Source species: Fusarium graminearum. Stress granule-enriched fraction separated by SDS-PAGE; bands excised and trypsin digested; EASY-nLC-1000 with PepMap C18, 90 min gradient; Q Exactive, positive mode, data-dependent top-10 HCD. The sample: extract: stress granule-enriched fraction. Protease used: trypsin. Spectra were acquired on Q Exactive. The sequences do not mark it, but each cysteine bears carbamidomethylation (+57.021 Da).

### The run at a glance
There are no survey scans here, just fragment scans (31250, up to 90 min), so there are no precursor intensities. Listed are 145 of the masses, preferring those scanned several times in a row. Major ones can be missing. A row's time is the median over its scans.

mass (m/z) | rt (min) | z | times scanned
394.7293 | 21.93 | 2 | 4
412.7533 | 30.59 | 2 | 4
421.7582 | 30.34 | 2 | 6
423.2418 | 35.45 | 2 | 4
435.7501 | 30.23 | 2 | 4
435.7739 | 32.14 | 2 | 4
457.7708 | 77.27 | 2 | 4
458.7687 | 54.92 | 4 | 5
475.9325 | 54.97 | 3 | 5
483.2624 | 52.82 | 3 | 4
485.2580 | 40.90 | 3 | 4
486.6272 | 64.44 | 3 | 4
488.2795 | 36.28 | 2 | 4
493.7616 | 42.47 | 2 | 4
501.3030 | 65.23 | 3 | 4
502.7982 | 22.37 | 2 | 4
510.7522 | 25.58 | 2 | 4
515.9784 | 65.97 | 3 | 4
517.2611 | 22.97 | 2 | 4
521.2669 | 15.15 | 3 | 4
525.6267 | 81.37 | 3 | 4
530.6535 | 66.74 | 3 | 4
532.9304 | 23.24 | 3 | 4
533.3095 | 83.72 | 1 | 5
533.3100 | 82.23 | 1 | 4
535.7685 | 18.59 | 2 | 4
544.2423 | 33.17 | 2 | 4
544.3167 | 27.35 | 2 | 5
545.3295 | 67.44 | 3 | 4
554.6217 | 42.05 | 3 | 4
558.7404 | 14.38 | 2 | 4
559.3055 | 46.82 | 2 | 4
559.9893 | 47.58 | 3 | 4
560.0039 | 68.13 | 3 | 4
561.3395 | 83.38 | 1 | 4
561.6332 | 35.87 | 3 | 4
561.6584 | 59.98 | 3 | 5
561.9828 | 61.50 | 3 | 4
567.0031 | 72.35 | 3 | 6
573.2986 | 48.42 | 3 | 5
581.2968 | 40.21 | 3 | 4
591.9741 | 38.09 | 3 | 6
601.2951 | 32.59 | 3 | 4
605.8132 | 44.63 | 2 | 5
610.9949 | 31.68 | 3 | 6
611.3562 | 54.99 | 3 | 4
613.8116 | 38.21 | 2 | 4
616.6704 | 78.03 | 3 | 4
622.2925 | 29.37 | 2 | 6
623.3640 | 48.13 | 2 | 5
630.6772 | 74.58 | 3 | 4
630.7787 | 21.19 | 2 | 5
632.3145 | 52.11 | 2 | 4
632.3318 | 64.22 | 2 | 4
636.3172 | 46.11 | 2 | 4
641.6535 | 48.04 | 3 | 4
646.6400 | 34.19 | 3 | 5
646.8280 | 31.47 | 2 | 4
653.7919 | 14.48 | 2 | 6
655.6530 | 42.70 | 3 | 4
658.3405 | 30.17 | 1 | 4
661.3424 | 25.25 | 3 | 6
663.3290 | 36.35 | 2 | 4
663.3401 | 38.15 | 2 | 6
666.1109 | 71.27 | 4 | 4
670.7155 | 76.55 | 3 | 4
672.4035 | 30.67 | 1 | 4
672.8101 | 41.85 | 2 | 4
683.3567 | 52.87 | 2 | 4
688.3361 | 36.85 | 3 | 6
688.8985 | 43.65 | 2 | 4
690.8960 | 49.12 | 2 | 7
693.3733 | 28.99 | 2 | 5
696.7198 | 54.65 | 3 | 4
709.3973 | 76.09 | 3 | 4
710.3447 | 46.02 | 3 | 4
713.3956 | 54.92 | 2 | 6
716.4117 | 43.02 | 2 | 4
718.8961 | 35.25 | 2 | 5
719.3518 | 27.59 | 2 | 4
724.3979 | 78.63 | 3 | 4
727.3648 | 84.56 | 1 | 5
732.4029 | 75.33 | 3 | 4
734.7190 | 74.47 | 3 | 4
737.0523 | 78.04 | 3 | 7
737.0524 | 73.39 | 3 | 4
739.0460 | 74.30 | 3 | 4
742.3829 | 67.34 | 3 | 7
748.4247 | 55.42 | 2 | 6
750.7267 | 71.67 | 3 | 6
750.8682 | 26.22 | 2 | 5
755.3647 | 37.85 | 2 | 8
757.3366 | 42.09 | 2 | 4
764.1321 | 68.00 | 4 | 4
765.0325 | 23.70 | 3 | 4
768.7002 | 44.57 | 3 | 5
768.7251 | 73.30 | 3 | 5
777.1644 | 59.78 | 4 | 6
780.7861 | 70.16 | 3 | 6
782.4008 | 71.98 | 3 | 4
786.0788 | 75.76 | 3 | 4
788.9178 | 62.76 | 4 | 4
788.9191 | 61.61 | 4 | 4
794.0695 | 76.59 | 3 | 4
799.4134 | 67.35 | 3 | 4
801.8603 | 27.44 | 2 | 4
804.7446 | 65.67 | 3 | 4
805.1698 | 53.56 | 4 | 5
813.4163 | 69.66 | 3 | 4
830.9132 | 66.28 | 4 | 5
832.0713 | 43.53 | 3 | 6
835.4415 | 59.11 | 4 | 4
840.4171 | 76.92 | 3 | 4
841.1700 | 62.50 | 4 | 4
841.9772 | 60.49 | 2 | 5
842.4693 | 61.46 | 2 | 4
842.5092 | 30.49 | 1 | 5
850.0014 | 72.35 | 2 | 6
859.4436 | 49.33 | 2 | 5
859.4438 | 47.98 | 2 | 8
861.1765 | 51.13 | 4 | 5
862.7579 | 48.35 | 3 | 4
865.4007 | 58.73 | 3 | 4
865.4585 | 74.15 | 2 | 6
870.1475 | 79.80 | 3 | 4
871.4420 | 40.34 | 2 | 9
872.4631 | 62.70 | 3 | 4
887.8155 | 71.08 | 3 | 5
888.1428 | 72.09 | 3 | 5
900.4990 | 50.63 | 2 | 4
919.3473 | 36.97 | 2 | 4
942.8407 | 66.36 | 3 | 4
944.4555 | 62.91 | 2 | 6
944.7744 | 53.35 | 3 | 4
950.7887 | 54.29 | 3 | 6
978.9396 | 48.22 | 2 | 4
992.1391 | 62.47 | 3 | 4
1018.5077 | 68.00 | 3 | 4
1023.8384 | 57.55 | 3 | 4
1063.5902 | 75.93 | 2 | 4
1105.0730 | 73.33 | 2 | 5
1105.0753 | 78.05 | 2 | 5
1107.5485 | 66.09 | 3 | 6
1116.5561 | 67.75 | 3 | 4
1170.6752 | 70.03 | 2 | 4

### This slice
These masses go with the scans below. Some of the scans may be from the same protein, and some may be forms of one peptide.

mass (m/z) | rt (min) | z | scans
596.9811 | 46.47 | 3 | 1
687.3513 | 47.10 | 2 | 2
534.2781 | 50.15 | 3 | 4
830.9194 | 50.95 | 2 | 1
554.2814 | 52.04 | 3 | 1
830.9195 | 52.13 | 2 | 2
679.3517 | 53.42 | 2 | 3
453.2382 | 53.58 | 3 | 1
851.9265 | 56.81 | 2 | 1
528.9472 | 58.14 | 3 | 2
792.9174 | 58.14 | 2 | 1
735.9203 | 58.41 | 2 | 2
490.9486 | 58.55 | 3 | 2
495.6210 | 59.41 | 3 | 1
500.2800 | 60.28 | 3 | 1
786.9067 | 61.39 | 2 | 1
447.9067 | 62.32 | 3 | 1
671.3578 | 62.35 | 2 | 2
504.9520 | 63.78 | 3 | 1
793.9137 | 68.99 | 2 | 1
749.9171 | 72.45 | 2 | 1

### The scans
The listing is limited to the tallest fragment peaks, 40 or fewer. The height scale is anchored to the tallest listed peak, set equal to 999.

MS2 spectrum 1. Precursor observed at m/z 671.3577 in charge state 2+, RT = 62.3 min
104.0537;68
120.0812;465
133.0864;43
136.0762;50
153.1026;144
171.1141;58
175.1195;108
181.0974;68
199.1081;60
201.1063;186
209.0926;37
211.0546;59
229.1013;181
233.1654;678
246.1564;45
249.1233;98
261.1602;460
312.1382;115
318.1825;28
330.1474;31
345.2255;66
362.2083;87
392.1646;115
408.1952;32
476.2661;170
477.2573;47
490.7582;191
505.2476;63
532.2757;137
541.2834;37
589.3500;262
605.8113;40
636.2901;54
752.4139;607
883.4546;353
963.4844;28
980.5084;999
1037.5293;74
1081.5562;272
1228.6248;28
Suggested sequence: LFTPMYLMVAR
Reliability: very strong
Peak assignments: {"175.1195": "y1", "246.1564": "y2", "345.2255": "y3", "476.2661": "y4", "589.3500": "y5", "752.4139": "y6", "883.4546": "y7", "980.5084": "y8", "490.7582": "y8^2", "1081.5562": "y9", "541.2834": "y9^2", "1228.6248": "y10", "261.1602": "b2", "362.2083": "b3", "963.4844": "y8-NH3", "532.2757": "y9-H2O^2", "605.8113": "y10-H2O^2", "233.1654": "a2", "171.1141": "internal-VA", "181.0974": "internal-TP-H2O", "199.1081": "internal-TP", "201.1063": "internal-PM-CO", "229.1013": "internal-PM", "249.1233": "internal-FT", "312.1382": "internal-TPM-H2O", "330.1474": "internal-TPM", "392.1646": "internal-PMY", "408.1952": "internal-MYL", "505.2476": "internal-PMYL", "636.2901": "internal-PMYLM", "104.0537": "imm M", "120.0812": "imm F", "136.0762": "imm Y"}

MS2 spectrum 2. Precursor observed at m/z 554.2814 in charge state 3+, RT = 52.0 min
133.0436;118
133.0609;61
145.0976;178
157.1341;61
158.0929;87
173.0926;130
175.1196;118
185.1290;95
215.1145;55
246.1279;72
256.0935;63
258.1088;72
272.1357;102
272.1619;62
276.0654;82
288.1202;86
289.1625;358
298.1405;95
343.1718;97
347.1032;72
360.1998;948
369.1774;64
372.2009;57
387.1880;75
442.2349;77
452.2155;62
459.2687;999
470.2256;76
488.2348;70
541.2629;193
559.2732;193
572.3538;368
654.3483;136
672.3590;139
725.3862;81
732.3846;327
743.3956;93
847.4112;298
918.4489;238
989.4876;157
Suggested sequence: TADSLALAADCLVAGGR
Reliability: very strong
Peak assignments: {"175.1196": "y1", "289.1625": "y3", "360.1998": "y4", "459.2687": "y5", "572.3538": "y6", "732.3846": "y7", "847.4112": "y8", "918.4489": "y9", "989.4876": "y10", "173.0926": "b2", "288.1202": "b3", "488.2348": "b5", "559.2732": "b6", "672.3590": "b7", "743.3956": "b8", "158.0929": "y1-NH3", "215.1145": "y2-NH3", "272.1357": "y3-NH3", "343.1718": "y4-NH3", "470.2256": "b5-H2O", "541.2629": "b6-H2O", "654.3483": "b7-H2O", "725.3862": "b8-H2O", "145.0976": "a2", "157.1341": "internal-LA-CO", "185.1290": "internal-LA", "258.1088": "internal-AAD", "272.1619": "internal-SLA", "276.0654": "internal-DC", "347.1032": "internal-ADC", "387.1880": "internal-ADSL", "133.0436": "imm C(cam)"}

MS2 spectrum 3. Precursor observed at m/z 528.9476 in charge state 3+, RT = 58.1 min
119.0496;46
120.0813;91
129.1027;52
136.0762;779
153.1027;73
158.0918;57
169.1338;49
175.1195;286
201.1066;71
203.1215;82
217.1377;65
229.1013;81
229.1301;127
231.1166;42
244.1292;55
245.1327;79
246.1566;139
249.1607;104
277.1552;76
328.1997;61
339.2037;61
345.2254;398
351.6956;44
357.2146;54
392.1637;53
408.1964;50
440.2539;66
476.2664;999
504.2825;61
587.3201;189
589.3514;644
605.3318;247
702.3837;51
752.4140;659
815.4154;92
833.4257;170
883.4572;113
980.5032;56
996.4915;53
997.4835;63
Relative to scan 1, this peptide measures about 243.12 Da heavier. Shared peaks include that scan's y1, y2, y3, y4, y5, y6, y7 and y8. Moved by the same mass: that scan's b2 to 504.2825 (b4 here), b3 to 605.3318 (b5 here).
Suggested sequence: DKLFTPMYLMVAR
Reliability: very strong
Peak assignments: {"175.1195": "y1", "246.1566": "y2", "345.2254": "y3", "476.2664": "y4", "589.3514": "y5", "752.4140": "y6", "883.4572": "y7", "980.5032": "y8", "244.1292": "b2", "357.2146": "b3", "504.2825": "b4", "605.3318": "b5", "702.3837": "b6", "351.6956": "b6^2", "833.4257": "b7", "996.4915": "b8", "158.0918": "y1-NH3", "229.1301": "y2-NH3", "328.1997": "y3-NH3", "339.2037": "b3-H2O", "587.3201": "b5-H2O", "815.4154": "b7-H2O", "201.1066": "internal-PM-CO", "203.1215": "internal-MV-CO", "217.1377": "internal-LM-CO", "229.1013": "internal-PM", "231.1166": "internal-MV", "245.1327": "internal-LM", "249.1607": "internal-YL-CO", "277.1552": "internal-YL", "392.1637": "internal-PMY", "408.1964": "internal-MYL", "120.0813": "imm F", "136.0762": "imm Y"}

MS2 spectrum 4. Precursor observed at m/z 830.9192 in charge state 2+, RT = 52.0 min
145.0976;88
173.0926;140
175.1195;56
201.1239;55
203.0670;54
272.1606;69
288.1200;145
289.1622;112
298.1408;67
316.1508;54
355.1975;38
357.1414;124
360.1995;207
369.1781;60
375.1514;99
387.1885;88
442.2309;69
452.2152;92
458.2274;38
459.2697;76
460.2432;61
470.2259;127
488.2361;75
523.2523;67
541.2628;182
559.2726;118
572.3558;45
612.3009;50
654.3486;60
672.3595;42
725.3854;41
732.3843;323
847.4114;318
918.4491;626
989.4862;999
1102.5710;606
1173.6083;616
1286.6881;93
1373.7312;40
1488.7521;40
Same neutral mass as scan 2, in a different charge state and at about the same time. Shared peaks include that scan's y3, y4, y5, y6, y7, y8, y9 and y10.
Suggested sequence: TADSLALAADCLVAGGR
Reliability: very strong
Peak assignments: {"175.1195": "y1", "289.1622": "y3", "360.1995": "y4", "459.2697": "y5", "572.3558": "y6", "732.3843": "y7", "847.4114": "y8", "918.4491": "y9", "989.4862": "y10", "1102.5710": "y11", "1173.6083": "y12", "1286.6881": "y13", "1373.7312": "y14", "1488.7521": "y15", "173.0926": "b2", "288.1200": "b3", "375.1514": "b4", "488.2361": "b5", "559.2726": "b6", "672.3595": "b7", "357.1414": "b4-H2O", "470.2259": "b5-H2O", "541.2628": "b6-H2O", "654.3486": "b7-H2O", "725.3854": "b8-H2O", "145.0976": "a2", "460.2432": "a5", "201.1239": "internal-SL", "203.0670": "internal-DS", "272.1606": "internal-SLA", "298.1408": "internal-DSL-H2O", "316.1508": "internal-DSL", "387.1885": "internal-ADSL"}

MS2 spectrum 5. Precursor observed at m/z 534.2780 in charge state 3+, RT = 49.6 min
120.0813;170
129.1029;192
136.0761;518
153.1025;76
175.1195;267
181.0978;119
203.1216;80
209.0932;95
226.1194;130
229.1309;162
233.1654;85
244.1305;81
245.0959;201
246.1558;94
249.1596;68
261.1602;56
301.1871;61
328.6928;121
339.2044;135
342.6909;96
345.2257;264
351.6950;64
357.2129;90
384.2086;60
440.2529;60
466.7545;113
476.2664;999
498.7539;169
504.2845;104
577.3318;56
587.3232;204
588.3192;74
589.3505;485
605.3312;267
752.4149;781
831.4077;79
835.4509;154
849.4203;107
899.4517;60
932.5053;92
Against scan 3, the neutral mass is about 15.99 Da heavier. Shared peaks include scan 3's b5, b6^2, y1, y2, y3, y4, y5 and y6. Shifted by that mass: that scan's b7 to 849.4203, y7 to 899.4517.
Suggested sequence: DKLFTPM[Oxidation]YLMVAR
Reliability: very strong
Peak assignments: {"175.1195": "y1", "246.1558": "y2", "345.2257": "y3", "476.2664": "y4", "589.3505": "y5", "752.4149": "y6", "899.4517": "y7", "498.7539": "y8^2", "244.1305": "b2", "357.2129": "b3", "504.2845": "b4", "605.3312": "b5", "351.6950": "b6^2", "849.4203": "b7", "229.1309": "y2-NH3", "835.4509": "y7-CH4SO", "932.5053": "y8-CH4SO", "466.7545": "y8-CH4SO^2", "226.1194": "b2-H2O", "339.2044": "b3-H2O", "587.3232": "b5-H2O", "342.6909": "b6-H2O^2", "831.4077": "b7-H2O", "577.3318": "a5", "233.1654": "internal-LF-CO", "245.0959": "internal-PM[Oxidation]", "261.1602": "internal-LF", "120.0813": "imm F", "136.0761": "imm Y"}

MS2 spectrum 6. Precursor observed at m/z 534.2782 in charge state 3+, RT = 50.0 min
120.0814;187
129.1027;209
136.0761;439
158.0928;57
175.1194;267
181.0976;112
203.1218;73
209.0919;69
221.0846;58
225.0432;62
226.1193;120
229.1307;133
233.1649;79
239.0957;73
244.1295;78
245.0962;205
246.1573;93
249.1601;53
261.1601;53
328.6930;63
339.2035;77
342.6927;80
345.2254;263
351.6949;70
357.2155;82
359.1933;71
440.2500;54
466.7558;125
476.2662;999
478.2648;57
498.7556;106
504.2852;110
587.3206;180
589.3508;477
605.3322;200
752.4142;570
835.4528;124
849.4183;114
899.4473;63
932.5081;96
Same precursor as scan 5 and at about the same time. The peaks in common include scan 5's y1, y2, y3, y4, y5, y6, y7 and y8^2.
Suggested sequence: DKLFTPM[Oxidation]YLMVAR
Reliability: very strong
Peak assignments: {"175.1194": "y1", "246.1573": "y2", "345.2254": "y3", "476.2662": "y4", "589.3508": "y5", "752.4142": "y6", "899.4473": "y7", "498.7556": "y8^2", "244.1295": "b2", "357.2155": "b3", "504.2852": "b4", "605.3322": "b5", "351.6949": "b6^2", "849.4183": "b7", "158.0928": "y1-NH3", "229.1307": "y2-NH3", "835.4528": "y7-CH4SO", "932.5081": "y8-CH4SO", "466.7558": "y8-CH4SO^2", "226.1193": "b2-H2O", "339.2035": "b3-H2O", "587.3206": "b5-H2O", "342.6927": "b6-H2O^2", "233.1649": "internal-LF-CO", "245.0962": "internal-PM[Oxidation]", "261.1601": "internal-LF", "120.0814": "imm F", "136.0761": "imm Y"}

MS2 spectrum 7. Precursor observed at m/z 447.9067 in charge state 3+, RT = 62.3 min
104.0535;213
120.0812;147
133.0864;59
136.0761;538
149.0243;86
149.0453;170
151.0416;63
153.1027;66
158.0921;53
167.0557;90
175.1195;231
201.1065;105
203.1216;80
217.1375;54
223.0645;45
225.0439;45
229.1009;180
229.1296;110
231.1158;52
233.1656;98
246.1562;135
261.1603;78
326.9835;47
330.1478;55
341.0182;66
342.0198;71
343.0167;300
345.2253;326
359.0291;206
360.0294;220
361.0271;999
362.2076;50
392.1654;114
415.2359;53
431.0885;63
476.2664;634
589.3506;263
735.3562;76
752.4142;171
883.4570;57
Same neutral mass as scan 1, at another charge and at about the same time. The peaks in common include scan 1's b3, y1, y2, y3, y4, y5, y6 and y7.
Suggested sequence: LFTPMYLMVAR
Reliability: very strong
Peak assignments: {"175.1195": "y1", "246.1562": "y2", "345.2253": "y3", "476.2664": "y4", "589.3506": "y5", "752.4142": "y6", "883.4570": "y7", "261.1603": "b2", "362.2076": "b3", "158.0921": "y1-NH3", "229.1296": "y2-NH3", "735.3562": "b6-H2O", "233.1656": "a2", "201.1065": "internal-PM-CO", "203.1216": "internal-MV-CO", "229.1009": "internal-PM", "231.1158": "internal-MV", "330.1478": "internal-TPM", "392.1654": "internal-PMY", "415.2359": "internal-LMVA", "104.0535": "imm M", "120.0812": "imm F", "136.0761": "imm Y"}

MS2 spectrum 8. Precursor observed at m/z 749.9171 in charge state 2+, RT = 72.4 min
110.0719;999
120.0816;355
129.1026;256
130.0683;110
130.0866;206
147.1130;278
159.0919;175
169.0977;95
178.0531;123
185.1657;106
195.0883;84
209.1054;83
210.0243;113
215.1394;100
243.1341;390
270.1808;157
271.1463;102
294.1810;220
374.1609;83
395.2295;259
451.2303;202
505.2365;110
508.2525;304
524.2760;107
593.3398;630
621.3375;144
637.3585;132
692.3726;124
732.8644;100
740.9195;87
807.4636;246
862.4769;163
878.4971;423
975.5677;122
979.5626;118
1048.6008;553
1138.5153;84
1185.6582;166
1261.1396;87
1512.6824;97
Suggested sequence: T[Formyl]IAHGLAGLLETFK
Reliability: moderate
Also possible: [Formyl]-TIAHGLAGLLETFK - very weak
The peaks do not settle the modification site.
Peak assignments (first sequence): {"147.1130": "y1", "294.1810": "y2", "395.2295": "y3", "524.2760": "y4", "637.3585": "y5", "807.4636": "y7", "878.4971": "y8", "1048.6008": "y10", "1185.6582": "y11", "593.3398": "y11^2", "243.1341": "b2", "451.2303": "b4", "508.2525": "b5", "621.3375": "b6", "692.3726": "b7", "862.4769": "b9", "975.5677": "b10", "129.1026": "y1-H2O", "130.0866": "y1-NH3", "215.1394": "a2", "740.9195": "prec-H2O^2", "195.0883": "internal-HG", "209.1054": "internal-AH", "110.0719": "imm H", "120.0816": "imm F"}

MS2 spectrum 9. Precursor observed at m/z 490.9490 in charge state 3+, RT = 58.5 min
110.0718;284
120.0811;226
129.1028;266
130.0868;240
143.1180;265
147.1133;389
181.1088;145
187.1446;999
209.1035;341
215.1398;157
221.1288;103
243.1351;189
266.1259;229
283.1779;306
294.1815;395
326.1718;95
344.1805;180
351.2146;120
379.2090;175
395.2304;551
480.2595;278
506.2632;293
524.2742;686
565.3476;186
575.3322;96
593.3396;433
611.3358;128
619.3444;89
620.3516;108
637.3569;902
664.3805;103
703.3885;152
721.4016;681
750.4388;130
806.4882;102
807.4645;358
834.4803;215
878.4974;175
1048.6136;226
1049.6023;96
Suggested sequence: TIAHGLAGLLETFK
Reliability: very strong
Peak assignments: {"147.1133": "y1", "294.1815": "y2", "395.2304": "y3", "524.2742": "y4", "637.3569": "y5", "750.4388": "y6", "807.4645": "y7", "878.4974": "y8", "1048.6136": "y10", "215.1398": "b2", "480.2595": "b5", "593.3396": "b6", "664.3805": "b7", "721.4016": "b8", "834.4803": "b9", "129.1028": "y1-H2O", "130.0868": "y1-NH3", "506.2632": "y4-H2O", "619.3444": "y5-H2O", "575.3322": "b6-H2O", "703.3885": "b8-H2O", "187.1446": "a2", "565.3476": "a6", "806.4882": "a9", "181.1088": "internal-AH-CO", "209.1035": "internal-AH", "243.1351": "internal-LE", "266.1259": "internal-AHG", "326.1718": "internal-LET-H2O", "344.1805": "internal-LET", "379.2090": "internal-IAHG", "110.0718": "imm H", "120.0811": "imm F"}

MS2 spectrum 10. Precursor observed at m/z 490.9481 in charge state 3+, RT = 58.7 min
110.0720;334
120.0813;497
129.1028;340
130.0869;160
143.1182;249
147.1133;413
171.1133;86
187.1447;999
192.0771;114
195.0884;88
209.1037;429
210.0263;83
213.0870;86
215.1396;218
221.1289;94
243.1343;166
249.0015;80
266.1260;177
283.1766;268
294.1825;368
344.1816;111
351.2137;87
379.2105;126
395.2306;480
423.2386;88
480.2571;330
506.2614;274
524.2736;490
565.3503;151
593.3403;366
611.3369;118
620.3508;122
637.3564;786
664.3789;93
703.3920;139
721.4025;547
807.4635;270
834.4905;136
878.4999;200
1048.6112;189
The same precursor as scan 9 and at about the same time. Recurring here: that scan's y1, y2, y3, y4, y5, y7, y8 and y10.
Suggested sequence: TIAHGLAGLLETFK
Reliability: very strong
Peak assignments: {"147.1133": "y1", "294.1825": "y2", "395.2306": "y3", "524.2736": "y4", "637.3564": "y5", "807.4635": "y7", "878.4999": "y8", "1048.6112": "y10", "215.1396": "b2", "423.2386": "b4", "480.2571": "b5", "593.3403": "b6", "664.3789": "b7", "721.4025": "b8", "834.4905": "b9", "129.1028": "y1-H2O", "130.0869": "y1-NH3", "506.2614": "y4-H2O", "703.3920": "b8-H2O", "187.1447": "a2", "565.3503": "a6", "143.1182": "internal-GL-CO", "171.1133": "internal-GL", "195.0884": "internal-HG", "209.1037": "internal-AH", "243.1343": "internal-LE", "266.1260": "internal-AHG", "344.1816": "internal-LET", "379.2105": "internal-IAHG", "110.0720": "imm H", "120.0813": "imm F"}

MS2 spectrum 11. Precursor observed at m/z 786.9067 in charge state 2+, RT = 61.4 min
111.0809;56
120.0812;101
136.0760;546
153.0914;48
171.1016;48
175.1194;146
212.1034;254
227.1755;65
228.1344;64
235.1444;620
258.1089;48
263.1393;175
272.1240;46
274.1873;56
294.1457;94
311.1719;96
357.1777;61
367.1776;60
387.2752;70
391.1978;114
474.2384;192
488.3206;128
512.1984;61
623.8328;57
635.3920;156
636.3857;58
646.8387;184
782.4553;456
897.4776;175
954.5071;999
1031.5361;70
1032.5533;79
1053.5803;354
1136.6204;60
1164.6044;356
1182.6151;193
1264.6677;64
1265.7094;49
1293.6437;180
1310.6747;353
Suggested sequence: YVQT[Formyl]VGDFFTIVR
Reliability: strong
Peak assignments: {"175.1194": "y1", "274.1873": "y2", "387.2752": "y3", "488.3206": "y4", "635.3920": "y5", "782.4553": "y6", "897.4776": "y7", "954.5071": "y8", "1053.5803": "y9", "1182.6151": "y10", "1310.6747": "y11", "263.1393": "b2", "391.1978": "b3", "1164.6044": "y10-H2O", "1293.6437": "y11-NH3", "646.8387": "y11-H2O^2", "235.1444": "a2", "228.1344": "internal-VQ", "258.1089": "internal-QT[Formyl]", "272.1240": "internal-VGD", "357.1777": "internal-VQT[Formyl]", "120.0812": "imm F", "136.0760": "imm Y"}

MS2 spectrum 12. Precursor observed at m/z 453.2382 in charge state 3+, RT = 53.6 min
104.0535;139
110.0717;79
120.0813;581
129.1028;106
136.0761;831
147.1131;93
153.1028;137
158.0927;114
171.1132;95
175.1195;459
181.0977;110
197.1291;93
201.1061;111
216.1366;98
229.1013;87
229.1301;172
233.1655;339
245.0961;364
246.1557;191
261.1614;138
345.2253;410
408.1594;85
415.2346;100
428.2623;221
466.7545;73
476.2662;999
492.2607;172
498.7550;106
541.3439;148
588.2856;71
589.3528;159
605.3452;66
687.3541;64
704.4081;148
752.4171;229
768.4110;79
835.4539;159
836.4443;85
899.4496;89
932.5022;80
Compared with scan 1, the neutral mass is about 15.99 Da heavier. The peaks in common include that scan's b2, y1, y2, y3, y4, y5 and y6. Shifted by that mass, divided by the ion's charge: that scan's y7 to 899.4496, y8^2 to 498.7550.
Suggested sequence: LFTPM[Oxidation]YLMVAR
Reliability: strong
Peak assignments: {"175.1195": "y1", "246.1557": "y2", "345.2253": "y3", "476.2662": "y4", "589.3528": "y5", "752.4171": "y6", "899.4496": "y7", "498.7550": "y8^2", "261.1614": "b2", "158.0927": "y1-NH3", "229.1301": "y2-NH3", "835.4539": "y7-CH4SO", "932.5022": "y8-CH4SO", "466.7545": "y8-CH4SO^2", "588.2856": "b5-H2O", "233.1655": "a2", "171.1132": "internal-VA", "245.0961": "internal-PM[Oxidation]", "408.1594": "internal-PM[Oxidation]Y", "104.0535": "imm M", "120.0813": "imm F", "136.0761": "imm Y"}

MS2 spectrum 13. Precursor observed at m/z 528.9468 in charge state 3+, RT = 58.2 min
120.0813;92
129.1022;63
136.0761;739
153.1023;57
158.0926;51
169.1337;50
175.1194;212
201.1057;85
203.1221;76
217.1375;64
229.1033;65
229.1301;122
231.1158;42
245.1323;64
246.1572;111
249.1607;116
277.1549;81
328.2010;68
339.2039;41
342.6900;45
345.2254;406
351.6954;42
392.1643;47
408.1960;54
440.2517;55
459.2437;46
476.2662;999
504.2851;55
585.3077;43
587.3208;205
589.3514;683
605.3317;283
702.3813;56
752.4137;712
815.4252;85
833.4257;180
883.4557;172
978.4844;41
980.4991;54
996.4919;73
Same precursor as scan 3 and at about the same time. Recurring here: that scan's b8, y1, y2, y3, y4, y5, y6 and y7.
Suggested sequence: DKLFTPMYLMVAR
Reliability: very strong
Peak assignments: {"175.1194": "y1", "246.1572": "y2", "345.2254": "y3", "476.2662": "y4", "589.3514": "y5", "752.4137": "y6", "883.4557": "y7", "504.2851": "b4", "605.3317": "b5", "702.3813": "b6", "351.6954": "b6^2", "833.4257": "b7", "996.4919": "b8", "158.0926": "y1-NH3", "229.1301": "y2-NH3", "328.2010": "y3-NH3", "459.2437": "y4-NH3", "339.2039": "b3-H2O", "587.3208": "b5-H2O", "342.6900": "b6-H2O^2", "978.4844": "b8-H2O", "201.1057": "internal-PM-CO", "203.1221": "internal-MV-CO", "217.1375": "internal-LM-CO", "229.1033": "internal-PM", "231.1158": "internal-MV", "245.1323": "internal-LM", "249.1607": "internal-YL-CO", "277.1549": "internal-YL", "392.1643": "internal-PMY", "408.1960": "internal-MYL", "120.0813": "imm F", "136.0761": "imm Y"}

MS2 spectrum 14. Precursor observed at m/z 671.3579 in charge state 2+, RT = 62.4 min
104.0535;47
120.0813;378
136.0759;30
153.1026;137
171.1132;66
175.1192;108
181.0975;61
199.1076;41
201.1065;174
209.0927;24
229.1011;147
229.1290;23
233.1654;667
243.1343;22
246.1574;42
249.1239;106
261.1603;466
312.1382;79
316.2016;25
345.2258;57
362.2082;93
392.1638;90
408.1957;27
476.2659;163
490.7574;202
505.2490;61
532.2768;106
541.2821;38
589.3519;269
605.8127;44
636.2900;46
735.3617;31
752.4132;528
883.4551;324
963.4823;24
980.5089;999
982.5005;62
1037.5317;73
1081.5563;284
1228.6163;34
The same precursor as scan 1 and at about the same time. The peaks in common include scan 1's y5, y6, y7, y8, y8^2, y9, y9^2 and y10.
Suggested sequence: LFTPMYLMVAR
Reliability: very strong
Peak assignments: {"175.1192": "y1", "246.1574": "y2", "345.2258": "y3", "476.2659": "y4", "589.3519": "y5", "752.4132": "y6", "883.4551": "y7", "980.5089": "y8", "490.7574": "y8^2", "1081.5563": "y9", "541.2821": "y9^2", "1228.6163": "y10", "261.1603": "b2", "362.2082": "b3", "229.1290": "y2-NH3", "963.4823": "y8-NH3", "532.2768": "y9-H2O^2", "605.8127": "y10-H2O^2", "735.3617": "b6-H2O", "233.1654": "a2", "171.1132": "internal-VA", "181.0975": "internal-TP-H2O", "199.1076": "internal-TP", "201.1065": "internal-PM-CO", "229.1011": "internal-PM", "249.1239": "internal-FT", "392.1638": "internal-PMY", "408.1957": "internal-MYL", "505.2490": "internal-PMYL", "636.2900": "internal-PMYLM", "104.0535": "imm M", "120.0813": "imm F", "136.0759": "imm Y"}

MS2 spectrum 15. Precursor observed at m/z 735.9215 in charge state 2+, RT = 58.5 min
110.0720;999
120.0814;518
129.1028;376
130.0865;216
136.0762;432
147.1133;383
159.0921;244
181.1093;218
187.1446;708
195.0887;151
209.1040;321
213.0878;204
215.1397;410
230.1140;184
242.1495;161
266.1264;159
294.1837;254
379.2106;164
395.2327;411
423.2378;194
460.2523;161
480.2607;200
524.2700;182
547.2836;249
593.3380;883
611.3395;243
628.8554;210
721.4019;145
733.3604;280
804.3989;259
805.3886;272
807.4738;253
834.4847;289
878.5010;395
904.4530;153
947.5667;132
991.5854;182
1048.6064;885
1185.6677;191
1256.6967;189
Same neutral mass as scan 9, at another charge and at about the same time. The peaks in common include that scan's b9, y1, y2, y3, y4, y7, y8 and y10.
Suggested sequence: TIAHGLAGLLETFK
Reliability: very strong
Peak assignments: {"147.1133": "y1", "294.1837": "y2", "395.2327": "y3", "524.2700": "y4", "807.4738": "y7", "878.5010": "y8", "991.5854": "y9", "1048.6064": "y10", "1185.6677": "y11", "1256.6967": "y12", "628.8554": "y12^2", "215.1397": "b2", "423.2378": "b4", "480.2607": "b5", "593.3380": "b6", "721.4019": "b8", "834.4847": "b9", "947.5667": "b10", "129.1028": "y1-H2O", "130.0865": "y1-NH3", "187.1446": "a2", "181.1093": "internal-AH-CO", "195.0887": "internal-HG", "209.1040": "internal-AH", "242.1495": "internal-GLA", "266.1264": "internal-AHG", "379.2106": "internal-IAHG", "110.0720": "imm H", "120.0814": "imm F"}

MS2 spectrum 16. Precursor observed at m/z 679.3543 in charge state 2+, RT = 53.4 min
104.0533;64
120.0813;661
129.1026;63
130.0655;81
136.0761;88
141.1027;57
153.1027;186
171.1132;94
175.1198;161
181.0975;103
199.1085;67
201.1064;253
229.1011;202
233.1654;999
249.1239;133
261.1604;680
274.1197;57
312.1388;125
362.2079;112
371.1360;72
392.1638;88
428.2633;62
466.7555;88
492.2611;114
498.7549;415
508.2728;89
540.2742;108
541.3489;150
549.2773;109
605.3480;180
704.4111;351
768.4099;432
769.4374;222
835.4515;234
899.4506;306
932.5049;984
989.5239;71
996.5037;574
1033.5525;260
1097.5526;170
The same neutral mass as scan 12, in a different charge state and at about the same time. A modification may sit on another residue here, which would move the fragments between the two sites. The peaks in common include that scan's b2, y1, y7 and y8^2.
Suggested sequence: LFTPMYLM[Oxidation]VAR
Reliability: very strong
Peak assignments: {"175.1198": "y1", "492.2611": "y4", "605.3480": "y5", "768.4099": "y6", "899.4506": "y7", "996.5037": "y8", "498.7549": "y8^2", "1097.5526": "y9", "549.2773": "y9^2", "261.1604": "b2", "362.2079": "b3", "428.2633": "y4-CH4SO", "541.3489": "y5-CH4SO", "704.4111": "y6-CH4SO", "835.4515": "y7-CH4SO", "932.5049": "y8-CH4SO", "466.7555": "y8-CH4SO^2", "1033.5525": "y9-CH4SO", "540.2742": "y9-H2O^2", "233.1654": "a2", "171.1132": "internal-VA", "181.0975": "internal-TP-H2O", "199.1085": "internal-TP", "201.1064": "internal-PM-CO", "229.1011": "internal-PM", "249.1239": "internal-FT", "392.1638": "internal-PMY", "104.0533": "imm M", "120.0813": "imm F", "136.0761": "imm Y"}

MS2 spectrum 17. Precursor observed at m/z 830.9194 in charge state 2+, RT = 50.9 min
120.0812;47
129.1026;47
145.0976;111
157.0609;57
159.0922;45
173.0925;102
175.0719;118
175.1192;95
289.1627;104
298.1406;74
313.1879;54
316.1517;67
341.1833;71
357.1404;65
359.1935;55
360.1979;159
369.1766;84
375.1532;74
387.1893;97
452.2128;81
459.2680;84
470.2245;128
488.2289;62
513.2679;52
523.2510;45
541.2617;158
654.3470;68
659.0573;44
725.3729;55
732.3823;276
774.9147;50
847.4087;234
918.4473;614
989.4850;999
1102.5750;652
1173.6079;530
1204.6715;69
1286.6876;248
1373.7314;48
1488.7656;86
Same precursor as scan 4. Recurring here: scan 4's y8, y9, y10, y11, y12, y13, y14 and y15.
Suggested sequence: TADSLALAADCLVAGGR
Reliability: very strong
Peak assignments: {"175.1192": "y1", "289.1627": "y3", "360.1979": "y4", "459.2680": "y5", "732.3823": "y7", "847.4087": "y8", "918.4473": "y9", "989.4850": "y10", "1102.5750": "y11", "1173.6079": "y12", "1286.6876": "y13", "1373.7314": "y14", "1488.7656": "y15", "173.0925": "b2", "375.1532": "b4", "357.1404": "b4-H2O", "470.2245": "b5-H2O", "541.2617": "b6-H2O", "654.3470": "b7-H2O", "145.0976": "a2", "298.1406": "internal-DSL-H2O", "316.1517": "internal-DSL", "387.1893": "internal-ADSL"}

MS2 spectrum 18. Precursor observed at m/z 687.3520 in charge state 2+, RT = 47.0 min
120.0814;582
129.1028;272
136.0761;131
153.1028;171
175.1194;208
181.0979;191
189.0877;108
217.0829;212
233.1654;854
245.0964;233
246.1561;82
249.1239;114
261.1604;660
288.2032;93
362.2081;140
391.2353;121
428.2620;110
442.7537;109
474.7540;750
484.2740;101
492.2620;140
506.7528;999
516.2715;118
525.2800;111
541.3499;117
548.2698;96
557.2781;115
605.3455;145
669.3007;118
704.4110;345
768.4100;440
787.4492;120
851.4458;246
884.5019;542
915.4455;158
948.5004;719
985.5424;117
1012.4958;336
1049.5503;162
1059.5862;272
Relative to scan 16, this peptide measures about 16.00 Da heavier. The peaks in common include scan 16's b2, b3, y1, y4, y5 and y6. Shifted by that mass, divided by the ion's charge: that scan's y7 to 915.4455, y8 to 1012.4958, y8^2 to 506.7528, y9^2 to 557.2781.
Suggested sequence: LFTPM[Oxidation]YLM[Oxidation]VAR
Reliability: very strong
Peak assignments: {"175.1194": "y1", "246.1561": "y2", "492.2620": "y4", "605.3455": "y5", "768.4100": "y6", "915.4455": "y7", "1012.4958": "y8", "506.7528": "y8^2", "557.2781": "y9^2", "261.1604": "b2", "362.2081": "b3", "428.2620": "y4-CH4SO", "541.3499": "y5-CH4SO", "704.4110": "y6-CH4SO", "851.4458": "y7-CH4SO", "948.5004": "y8-CH4SO", "474.7540": "y8-CH4SO^2", "1049.5503": "y9-CH4SO", "525.2800": "y9-CH4SO^2", "548.2698": "y9-H2O^2", "233.1654": "a2", "245.0964": "internal-PM[Oxidation]", "249.1239": "internal-FT", "120.0814": "imm F", "136.0761": "imm Y"}

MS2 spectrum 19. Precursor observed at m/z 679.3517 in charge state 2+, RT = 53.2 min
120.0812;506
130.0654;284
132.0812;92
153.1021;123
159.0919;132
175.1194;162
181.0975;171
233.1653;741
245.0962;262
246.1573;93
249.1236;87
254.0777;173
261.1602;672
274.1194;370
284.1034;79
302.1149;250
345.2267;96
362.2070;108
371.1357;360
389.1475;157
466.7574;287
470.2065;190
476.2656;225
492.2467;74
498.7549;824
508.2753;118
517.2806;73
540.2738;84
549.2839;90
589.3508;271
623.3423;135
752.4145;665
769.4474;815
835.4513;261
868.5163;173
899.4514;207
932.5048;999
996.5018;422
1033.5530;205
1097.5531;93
The same neutral mass as scan 12, at another charge and at about the same time. The peaks in common include scan 12's y1, y2, y3, y4, y5, y6, y7 and y8^2.
Suggested sequence: LFTPM[Oxidation]YLMVAR
Reliability: very strong
Peak assignments: {"175.1194": "y1", "246.1573": "y2", "345.2267": "y3", "476.2656": "y4", "589.3508": "y5", "752.4145": "y6", "899.4514": "y7", "996.5018": "y8", "498.7549": "y8^2", "1097.5531": "y9", "549.2839": "y9^2", "261.1602": "b2", "362.2070": "b3", "835.4513": "y7-CH4SO", "932.5048": "y8-CH4SO", "466.7574": "y8-CH4SO^2", "1033.5530": "y9-CH4SO", "517.2806": "y9-CH4SO^2", "540.2738": "y9-H2O^2", "233.1653": "a2", "245.0962": "internal-PM[Oxidation]", "249.1236": "internal-FT", "120.0812": "imm F"}

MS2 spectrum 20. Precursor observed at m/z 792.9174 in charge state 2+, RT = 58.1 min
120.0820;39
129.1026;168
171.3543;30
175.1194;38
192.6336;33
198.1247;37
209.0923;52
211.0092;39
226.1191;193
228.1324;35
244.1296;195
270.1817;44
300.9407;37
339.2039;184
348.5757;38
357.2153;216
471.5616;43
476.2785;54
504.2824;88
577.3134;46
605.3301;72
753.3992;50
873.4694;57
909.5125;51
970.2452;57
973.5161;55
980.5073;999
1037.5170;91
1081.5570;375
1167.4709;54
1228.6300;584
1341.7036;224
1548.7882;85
Same neutral mass as scan 3, in a different charge state and at about the same time. The peaks in common include scan 3's b2, b3, b4, b5, y1 and y8.
Suggested sequence: DKLFTPMYLMVAR
Reliability: strong
Peak assignments: {"175.1194": "y1", "980.5073": "y8", "1081.5570": "y9", "1228.6300": "y10", "1341.7036": "y11", "244.1296": "b2", "357.2153": "b3", "504.2824": "b4", "605.3301": "b5", "226.1191": "b2-H2O", "339.2039": "b3-H2O", "120.0820": "imm F"}

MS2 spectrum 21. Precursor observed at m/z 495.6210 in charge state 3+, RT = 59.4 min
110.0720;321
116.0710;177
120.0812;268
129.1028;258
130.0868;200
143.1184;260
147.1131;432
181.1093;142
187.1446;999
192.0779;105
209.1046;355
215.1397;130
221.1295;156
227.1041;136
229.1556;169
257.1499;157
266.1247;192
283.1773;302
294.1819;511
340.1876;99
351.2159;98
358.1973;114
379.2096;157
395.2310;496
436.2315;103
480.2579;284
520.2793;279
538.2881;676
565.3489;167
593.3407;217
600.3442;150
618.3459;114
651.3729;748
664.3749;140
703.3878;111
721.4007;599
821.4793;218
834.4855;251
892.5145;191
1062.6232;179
Against scan 15, this peptide measures about 14.01 Da heavier. The peaks in common include that scan's b2, b5, b6, b8, b9, y1, y2 and y3. Moved by the same mass: scan 15's y4 to 538.2881, y7 to 821.4793, y8 to 892.5145, y10 to 1062.6232.
Suggested sequence: TIAHGLAGLLE[Methyl]TFK
Reliability: strong
Peak assignments: {"147.1131": "y1", "294.1819": "y2", "395.2310": "y3", "538.2881": "y4", "651.3729": "y5", "821.4793": "y7", "892.5145": "y8", "1062.6232": "y10", "600.3442": "y11^2", "215.1397": "b2", "480.2579": "b5", "593.3407": "b6", "664.3749": "b7", "721.4007": "b8", "834.4855": "b9", "129.1028": "y1-H2O", "130.0868": "y1-NH3", "520.2793": "y4-H2O", "703.3878": "b8-H2O", "187.1446": "a2", "565.3489": "a6", "181.1093": "internal-AH-CO", "209.1046": "internal-AH", "229.1556": "internal-LE[Methyl]-CO", "257.1499": "internal-LE[Methyl]", "266.1247": "internal-AHG", "340.1876": "internal-LE[Methyl]T-H2O", "358.1973": "internal-LE[Methyl]T", "379.2096": "internal-IAHG", "110.0720": "imm H", "120.0812": "imm F"}

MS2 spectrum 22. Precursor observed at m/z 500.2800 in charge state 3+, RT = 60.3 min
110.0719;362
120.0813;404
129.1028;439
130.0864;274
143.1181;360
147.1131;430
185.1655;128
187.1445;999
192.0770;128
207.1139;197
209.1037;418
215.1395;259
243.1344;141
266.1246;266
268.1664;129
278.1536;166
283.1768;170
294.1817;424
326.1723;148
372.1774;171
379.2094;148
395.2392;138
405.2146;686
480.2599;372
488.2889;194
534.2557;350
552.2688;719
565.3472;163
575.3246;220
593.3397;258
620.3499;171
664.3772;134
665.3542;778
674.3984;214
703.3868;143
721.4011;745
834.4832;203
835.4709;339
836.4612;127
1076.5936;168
Against scan 15, the neutral mass is about 27.99 Da heavier. Shared peaks include scan 15's b2, b5, b6, b8, b9, y1 and y2. Moved by the same mass: scan 15's y4 to 552.2688, y7 to 835.4709.
Suggested sequence: TIAHGLAGLLET[Formyl]FK
Reliability: strong
Peak assignments: {"147.1131": "y1", "294.1817": "y2", "552.2688": "y4", "665.3542": "y5", "835.4709": "y7", "215.1395": "b2", "480.2599": "b5", "593.3397": "b6", "664.3772": "b7", "721.4011": "b8", "834.4832": "b9", "129.1028": "y1-H2O", "130.0864": "y1-NH3", "405.2146": "y3-H2O", "534.2557": "y4-H2O", "268.1664": "b3-H2O", "575.3246": "b6-H2O", "703.3868": "b8-H2O", "187.1445": "a2", "565.3472": "a6", "209.1037": "internal-AH", "243.1344": "internal-LE", "266.1246": "internal-AHG", "372.1774": "internal-LET[Formyl]", "379.2094": "internal-IAHG", "110.0719": "imm H", "120.0813": "imm F"}

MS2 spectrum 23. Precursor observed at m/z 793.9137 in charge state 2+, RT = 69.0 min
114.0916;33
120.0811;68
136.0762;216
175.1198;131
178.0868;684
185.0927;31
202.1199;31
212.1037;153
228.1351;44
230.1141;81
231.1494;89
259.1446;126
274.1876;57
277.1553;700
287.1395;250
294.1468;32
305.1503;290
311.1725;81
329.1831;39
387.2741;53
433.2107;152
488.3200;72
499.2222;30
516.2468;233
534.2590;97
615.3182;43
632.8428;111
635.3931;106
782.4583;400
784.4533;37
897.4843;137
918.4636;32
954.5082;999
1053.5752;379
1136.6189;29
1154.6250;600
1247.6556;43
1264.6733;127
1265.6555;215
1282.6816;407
Compared with scan 11, the neutral mass is about 14.01 Da heavier. Recurring here: that scan's y2, y3, y4, y5, y6, y7, y8 and y9.
Suggested sequence: [Acetyl]-YVQTVGDFFTIVR
Reliability: moderate
Peak assignments: {"175.1198": "y1", "274.1876": "y2", "387.2741": "y3", "488.3200": "y4", "635.3931": "y5", "782.4583": "y6", "897.4843": "y7", "954.5082": "y8", "1053.5752": "y9", "1154.6250": "y10", "1282.6816": "y11", "305.1503": "b2", "433.2107": "b3", "534.2590": "b4", "1136.6189": "y10-H2O", "1264.6733": "y11-H2O", "1265.6555": "y11-NH3", "632.8428": "y11-H2O^2", "287.1395": "b2-H2O", "516.2468": "b4-H2O", "615.3182": "b5-H2O", "178.0868": "a1", "277.1553": "a2", "202.1199": "internal-QT-CO", "212.1037": "internal-QT-H2O", "228.1351": "internal-VQ", "230.1141": "internal-QT", "311.1725": "internal-VQT-H2O", "329.1831": "internal-VQT", "120.0811": "imm F", "136.0762": "imm Y"}

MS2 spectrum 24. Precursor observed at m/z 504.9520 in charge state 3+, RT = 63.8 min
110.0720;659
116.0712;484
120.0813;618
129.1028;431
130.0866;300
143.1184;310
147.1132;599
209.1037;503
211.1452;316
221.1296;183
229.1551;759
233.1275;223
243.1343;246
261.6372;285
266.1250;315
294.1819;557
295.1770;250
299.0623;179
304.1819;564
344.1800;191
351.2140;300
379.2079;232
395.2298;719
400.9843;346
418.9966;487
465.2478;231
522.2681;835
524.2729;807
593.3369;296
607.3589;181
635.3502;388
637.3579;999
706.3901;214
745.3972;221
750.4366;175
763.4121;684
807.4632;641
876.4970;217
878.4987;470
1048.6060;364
Against scan 15, the neutral mass is about 42.01 Da heavier. Shared peaks include that scan's y1, y2, y3, y4, y7, y8 and y10. Moved by the same mass: scan 15's b4 to 465.2478, b5 to 522.2681, b6 to 635.3502, b8 to 763.4121, b9 to 876.4970.
Suggested sequence: [Acetyl]-TIAHGLAGLLETFK
Reliability: strong
Peak assignments: {"147.1132": "y1", "294.1819": "y2", "395.2298": "y3", "524.2729": "y4", "637.3579": "y5", "750.4366": "y6", "807.4632": "y7", "878.4987": "y8", "1048.6060": "y10", "593.3369": "y11^2", "465.2478": "b4", "233.1275": "b4^2", "522.2681": "b5", "261.6372": "b5^2", "635.3502": "b6", "706.3901": "b7", "763.4121": "b8", "876.4970": "b9", "129.1028": "y1-H2O", "130.0866": "y1-NH3", "745.3972": "b8-H2O", "116.0712": "a1", "229.1551": "a2", "607.3589": "a6", "209.1037": "internal-AH", "243.1343": "internal-LE", "266.1250": "internal-AHG", "344.1800": "internal-LET", "379.2079": "internal-IAHG", "110.0720": "imm H", "120.0813": "imm F"}

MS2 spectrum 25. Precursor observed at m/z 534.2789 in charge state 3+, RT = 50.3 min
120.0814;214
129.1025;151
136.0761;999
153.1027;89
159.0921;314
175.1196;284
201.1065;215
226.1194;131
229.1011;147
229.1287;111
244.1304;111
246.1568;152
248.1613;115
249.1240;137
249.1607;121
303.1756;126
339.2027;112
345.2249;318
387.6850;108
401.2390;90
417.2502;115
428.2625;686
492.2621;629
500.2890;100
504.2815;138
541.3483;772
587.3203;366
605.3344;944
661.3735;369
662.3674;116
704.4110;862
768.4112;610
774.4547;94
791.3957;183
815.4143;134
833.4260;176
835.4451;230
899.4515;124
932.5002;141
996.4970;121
Same precursor as scan 6 and at about the same time. A modification may sit on another residue here, which would move the fragments between the two sites. Shared peaks include that scan's b2, b4, b5, y1, y2, y3 and y7.
Suggested sequence: DKLFTPMYLM[Oxidation]VAR
Reliability: very strong
Peak assignments: {"175.1196": "y1", "246.1568": "y2", "345.2249": "y3", "492.2621": "y4", "303.1756": "y5^2", "768.4112": "y6", "899.4515": "y7", "244.1304": "b2", "504.2815": "b4", "605.3344": "b5", "833.4260": "b7", "996.4970": "b8", "229.1287": "y2-NH3", "428.2625": "y4-CH4SO", "541.3483": "y5-CH4SO", "704.4110": "y6-CH4SO", "932.5002": "y8-CH4SO", "226.1194": "b2-H2O", "339.2027": "b3-H2O", "587.3203": "b5-H2O", "815.4143": "b7-H2O", "201.1065": "internal-PM-CO", "229.1011": "internal-PM", "249.1240": "internal-FT", "120.0814": "imm F", "136.0761": "imm Y"}

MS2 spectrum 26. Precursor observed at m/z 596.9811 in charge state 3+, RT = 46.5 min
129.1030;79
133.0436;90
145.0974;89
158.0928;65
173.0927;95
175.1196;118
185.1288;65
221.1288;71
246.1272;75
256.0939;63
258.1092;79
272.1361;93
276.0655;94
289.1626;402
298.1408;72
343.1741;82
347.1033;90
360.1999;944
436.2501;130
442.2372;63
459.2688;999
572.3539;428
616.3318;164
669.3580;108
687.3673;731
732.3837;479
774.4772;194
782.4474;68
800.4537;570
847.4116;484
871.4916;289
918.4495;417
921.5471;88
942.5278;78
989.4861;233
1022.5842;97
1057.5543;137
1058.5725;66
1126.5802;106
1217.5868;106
Compared with scan 17, the neutral mass is about 128.10 Da heavier. The peaks in common include that scan's y1, y3, y4, y5, y7, y8, y9 and y10.
Suggested sequence: KTADSLALAADCLVAGGR
Reliability: very strong
Peak assignments: {"175.1196": "y1", "289.1626": "y3", "360.1999": "y4", "459.2688": "y5", "572.3539": "y6", "732.3837": "y7", "847.4116": "y8", "918.4495": "y9", "989.4861": "y10", "616.3318": "b6", "687.3673": "b7", "800.4537": "b8", "871.4916": "b9", "436.2501": "b9^2", "942.5278": "b10", "1057.5543": "b11", "1217.5868": "b12", "158.0928": "y1-NH3", "272.1361": "y3-NH3", "343.1741": "y4-NH3", "442.2372": "y5-NH3", "669.3580": "b7-H2O", "782.4474": "b8-H2O", "145.0974": "internal-TA-CO", "173.0927": "internal-TA", "185.1288": "internal-LA", "258.1092": "internal-AAD", "276.0655": "internal-DC", "347.1033": "internal-ADC", "133.0436": "imm C(cam)"}

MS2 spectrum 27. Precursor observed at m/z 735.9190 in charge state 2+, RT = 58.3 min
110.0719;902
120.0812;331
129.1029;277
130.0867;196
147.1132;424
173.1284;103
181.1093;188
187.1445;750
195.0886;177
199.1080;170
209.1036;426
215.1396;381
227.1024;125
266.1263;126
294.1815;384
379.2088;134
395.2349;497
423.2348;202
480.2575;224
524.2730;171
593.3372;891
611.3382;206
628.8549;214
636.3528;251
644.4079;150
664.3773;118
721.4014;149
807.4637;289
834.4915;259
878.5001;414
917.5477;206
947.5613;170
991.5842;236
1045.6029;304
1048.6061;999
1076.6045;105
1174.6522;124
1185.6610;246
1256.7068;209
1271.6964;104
Same neutral mass as scan 10, in a different charge state and at about the same time. The peaks in common include that scan's b8, b9, y1, y2, y4, y7, y8 and y10.
Suggested sequence: TIAHGLAGLLETFK
Reliability: very strong
Peak assignments: {"147.1132": "y1", "294.1815": "y2", "524.2730": "y4", "807.4637": "y7", "878.5001": "y8", "991.5842": "y9", "1048.6061": "y10", "1185.6610": "y11", "1256.7068": "y12", "628.8549": "y12^2", "215.1396": "b2", "423.2348": "b4", "480.2575": "b5", "593.3372": "b6", "664.3773": "b7", "721.4014": "b8", "834.4915": "b9", "947.5613": "b10", "1076.6045": "b11", "129.1029": "y1-H2O", "130.0867": "y1-NH3", "187.1445": "a2", "181.1093": "internal-AH-CO", "195.0886": "internal-HG", "209.1036": "internal-AH", "266.1263": "internal-AHG", "379.2088": "internal-IAHG", "110.0719": "imm H", "120.0812": "imm F"}
Probably co-isolated: SIPEGASSVLAALTR (2+), giving y6 644.4079, y9 917.5477, y11 1045.6029, y12 1174.6522, y13 1271.6964

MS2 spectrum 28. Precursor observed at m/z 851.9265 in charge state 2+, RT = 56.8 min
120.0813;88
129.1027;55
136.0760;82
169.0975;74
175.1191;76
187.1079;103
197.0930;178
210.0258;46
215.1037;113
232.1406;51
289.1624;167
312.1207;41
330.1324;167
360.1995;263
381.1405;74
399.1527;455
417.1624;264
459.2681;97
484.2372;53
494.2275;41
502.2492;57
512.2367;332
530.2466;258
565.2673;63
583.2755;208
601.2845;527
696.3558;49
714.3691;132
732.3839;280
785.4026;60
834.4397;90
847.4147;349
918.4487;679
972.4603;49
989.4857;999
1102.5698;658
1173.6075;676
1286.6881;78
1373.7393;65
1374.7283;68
Compared with scan 17, this peptide measures about 42.01 Da heavier. The peaks in common include scan 17's y5, y7, y8, y9, y10, y11, y12 and y13. Moved by the same mass: that scan's b2 to 215.1037, b4 to 417.1624.
Suggested sequence: [Acetyl]-TADSLALAADCLVAGGR
Reliability: strong
Peak assignments: {"175.1191": "y1", "232.1406": "y2", "289.1624": "y3", "360.1995": "y4", "459.2681": "y5", "732.3839": "y7", "847.4147": "y8", "918.4487": "y9", "989.4857": "y10", "1102.5698": "y11", "1173.6075": "y12", "1286.6881": "y13", "215.1037": "b2", "330.1324": "b3", "417.1624": "b4", "530.2466": "b5", "601.2845": "b6", "714.3691": "b7", "785.4026": "b8", "972.4603": "y10-NH3", "197.0930": "b2-H2O", "312.1207": "b3-H2O", "399.1527": "b4-H2O", "512.2367": "b5-H2O", "583.2755": "b6-H2O", "696.3558": "b7-H2O", "187.1079": "a2", "502.2492": "a5"}

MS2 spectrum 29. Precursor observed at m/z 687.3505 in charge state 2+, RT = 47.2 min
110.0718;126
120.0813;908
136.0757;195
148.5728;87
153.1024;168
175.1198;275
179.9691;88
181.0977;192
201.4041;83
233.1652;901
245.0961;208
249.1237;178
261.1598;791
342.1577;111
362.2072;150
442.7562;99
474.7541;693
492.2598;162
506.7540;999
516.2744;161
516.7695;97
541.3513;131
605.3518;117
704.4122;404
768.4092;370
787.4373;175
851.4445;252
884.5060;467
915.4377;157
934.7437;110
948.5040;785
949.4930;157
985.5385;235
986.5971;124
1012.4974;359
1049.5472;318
The same precursor as scan 18 and at about the same time. The peaks in common include that scan's b3, y1, y4, y5, y6, y7, y8 and y8^2.
Suggested sequence: LFTPM[Oxidation]YLM[Oxidation]VAR
Reliability: very strong
Peak assignments: {"175.1198": "y1", "492.2598": "y4", "605.3518": "y5", "768.4092": "y6", "915.4377": "y7", "1012.4974": "y8", "506.7540": "y8^2", "261.1598": "b2", "362.2072": "b3", "704.4122": "y6-CH4SO", "851.4445": "y7-CH4SO", "948.5040": "y8-CH4SO", "474.7541": "y8-CH4SO^2", "1049.5472": "y9-CH4SO", "233.1652": "a2", "245.0961": "internal-PM[Oxidation]", "249.1237": "internal-FT", "120.0813": "imm F", "136.0757": "imm Y"}

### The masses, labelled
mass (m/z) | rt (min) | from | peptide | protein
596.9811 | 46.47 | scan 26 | KTADSLALAADCLVAGGR | FG02783.1
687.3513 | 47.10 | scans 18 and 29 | LFTPM[Oxidation]YLM[Oxidation]VAR | FG02783.1
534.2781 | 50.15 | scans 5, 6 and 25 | DKLFTPM[Oxidation]YLMVAR | FG02783.1
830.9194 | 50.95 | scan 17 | TADSLALAADCLVAGGR | FG02783.1
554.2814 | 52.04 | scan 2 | TADSLALAADCLVAGGR | FG02783.1
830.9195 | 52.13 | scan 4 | TADSLALAADCLVAGGR | FG02783.1
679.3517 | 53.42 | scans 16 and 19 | LFTPM[Oxidation]YLMVAR | FG02783.1
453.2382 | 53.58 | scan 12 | LFTPM[Oxidation]YLMVAR | FG02783.1
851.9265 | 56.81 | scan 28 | [Acetyl]-TADSLALAADCLVAGGR | FG02783.1
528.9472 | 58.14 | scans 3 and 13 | DKLFTPMYLMVAR | FG02783.1
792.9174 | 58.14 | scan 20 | DKLFTPMYLMVAR | FG02783.1
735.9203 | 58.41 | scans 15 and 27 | TIAHGLAGLLETFK | FG02783.1
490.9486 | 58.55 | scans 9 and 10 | TIAHGLAGLLETFK | FG02783.1
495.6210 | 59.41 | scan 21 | TIAHGLAGLLE[Methyl]TFK | FG02783.1
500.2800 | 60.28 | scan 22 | TIAHGLAGLLET[Formyl]FK | FG02783.1
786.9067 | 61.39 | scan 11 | YVQT[Formyl]VGDFFTIVR | FG02783.1
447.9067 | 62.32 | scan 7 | LFTPMYLMVAR | FG02783.1
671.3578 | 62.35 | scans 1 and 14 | LFTPMYLMVAR | FG02783.1
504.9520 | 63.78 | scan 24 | [Acetyl]-TIAHGLAGLLETFK | FG02783.1
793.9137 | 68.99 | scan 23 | [Acetyl]-YVQTVGDFFTIVR (uncertain) | FG02783.1, if the peptide is right
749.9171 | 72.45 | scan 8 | T[Formyl]IAHGLAGLLETFK (site uncertain) | FG02783.1

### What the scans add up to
- Scans 1, 2, 3, 4, 5, 6, 7, 8, 9, 10, 11, 12, 13, 14, 15, 16, 17, 18, 19, 20, 21, 22, 24, 25, 26, 27, 28 and 29: 6 peptides of Sterol 24-C-methyltransferase ERG6A (FG02783.1, I1RGC4, Gibberella zeae). These scans cover residues 307-319, 326-339 and 347-377 of its 381 residues. Scan 23 may belong here too.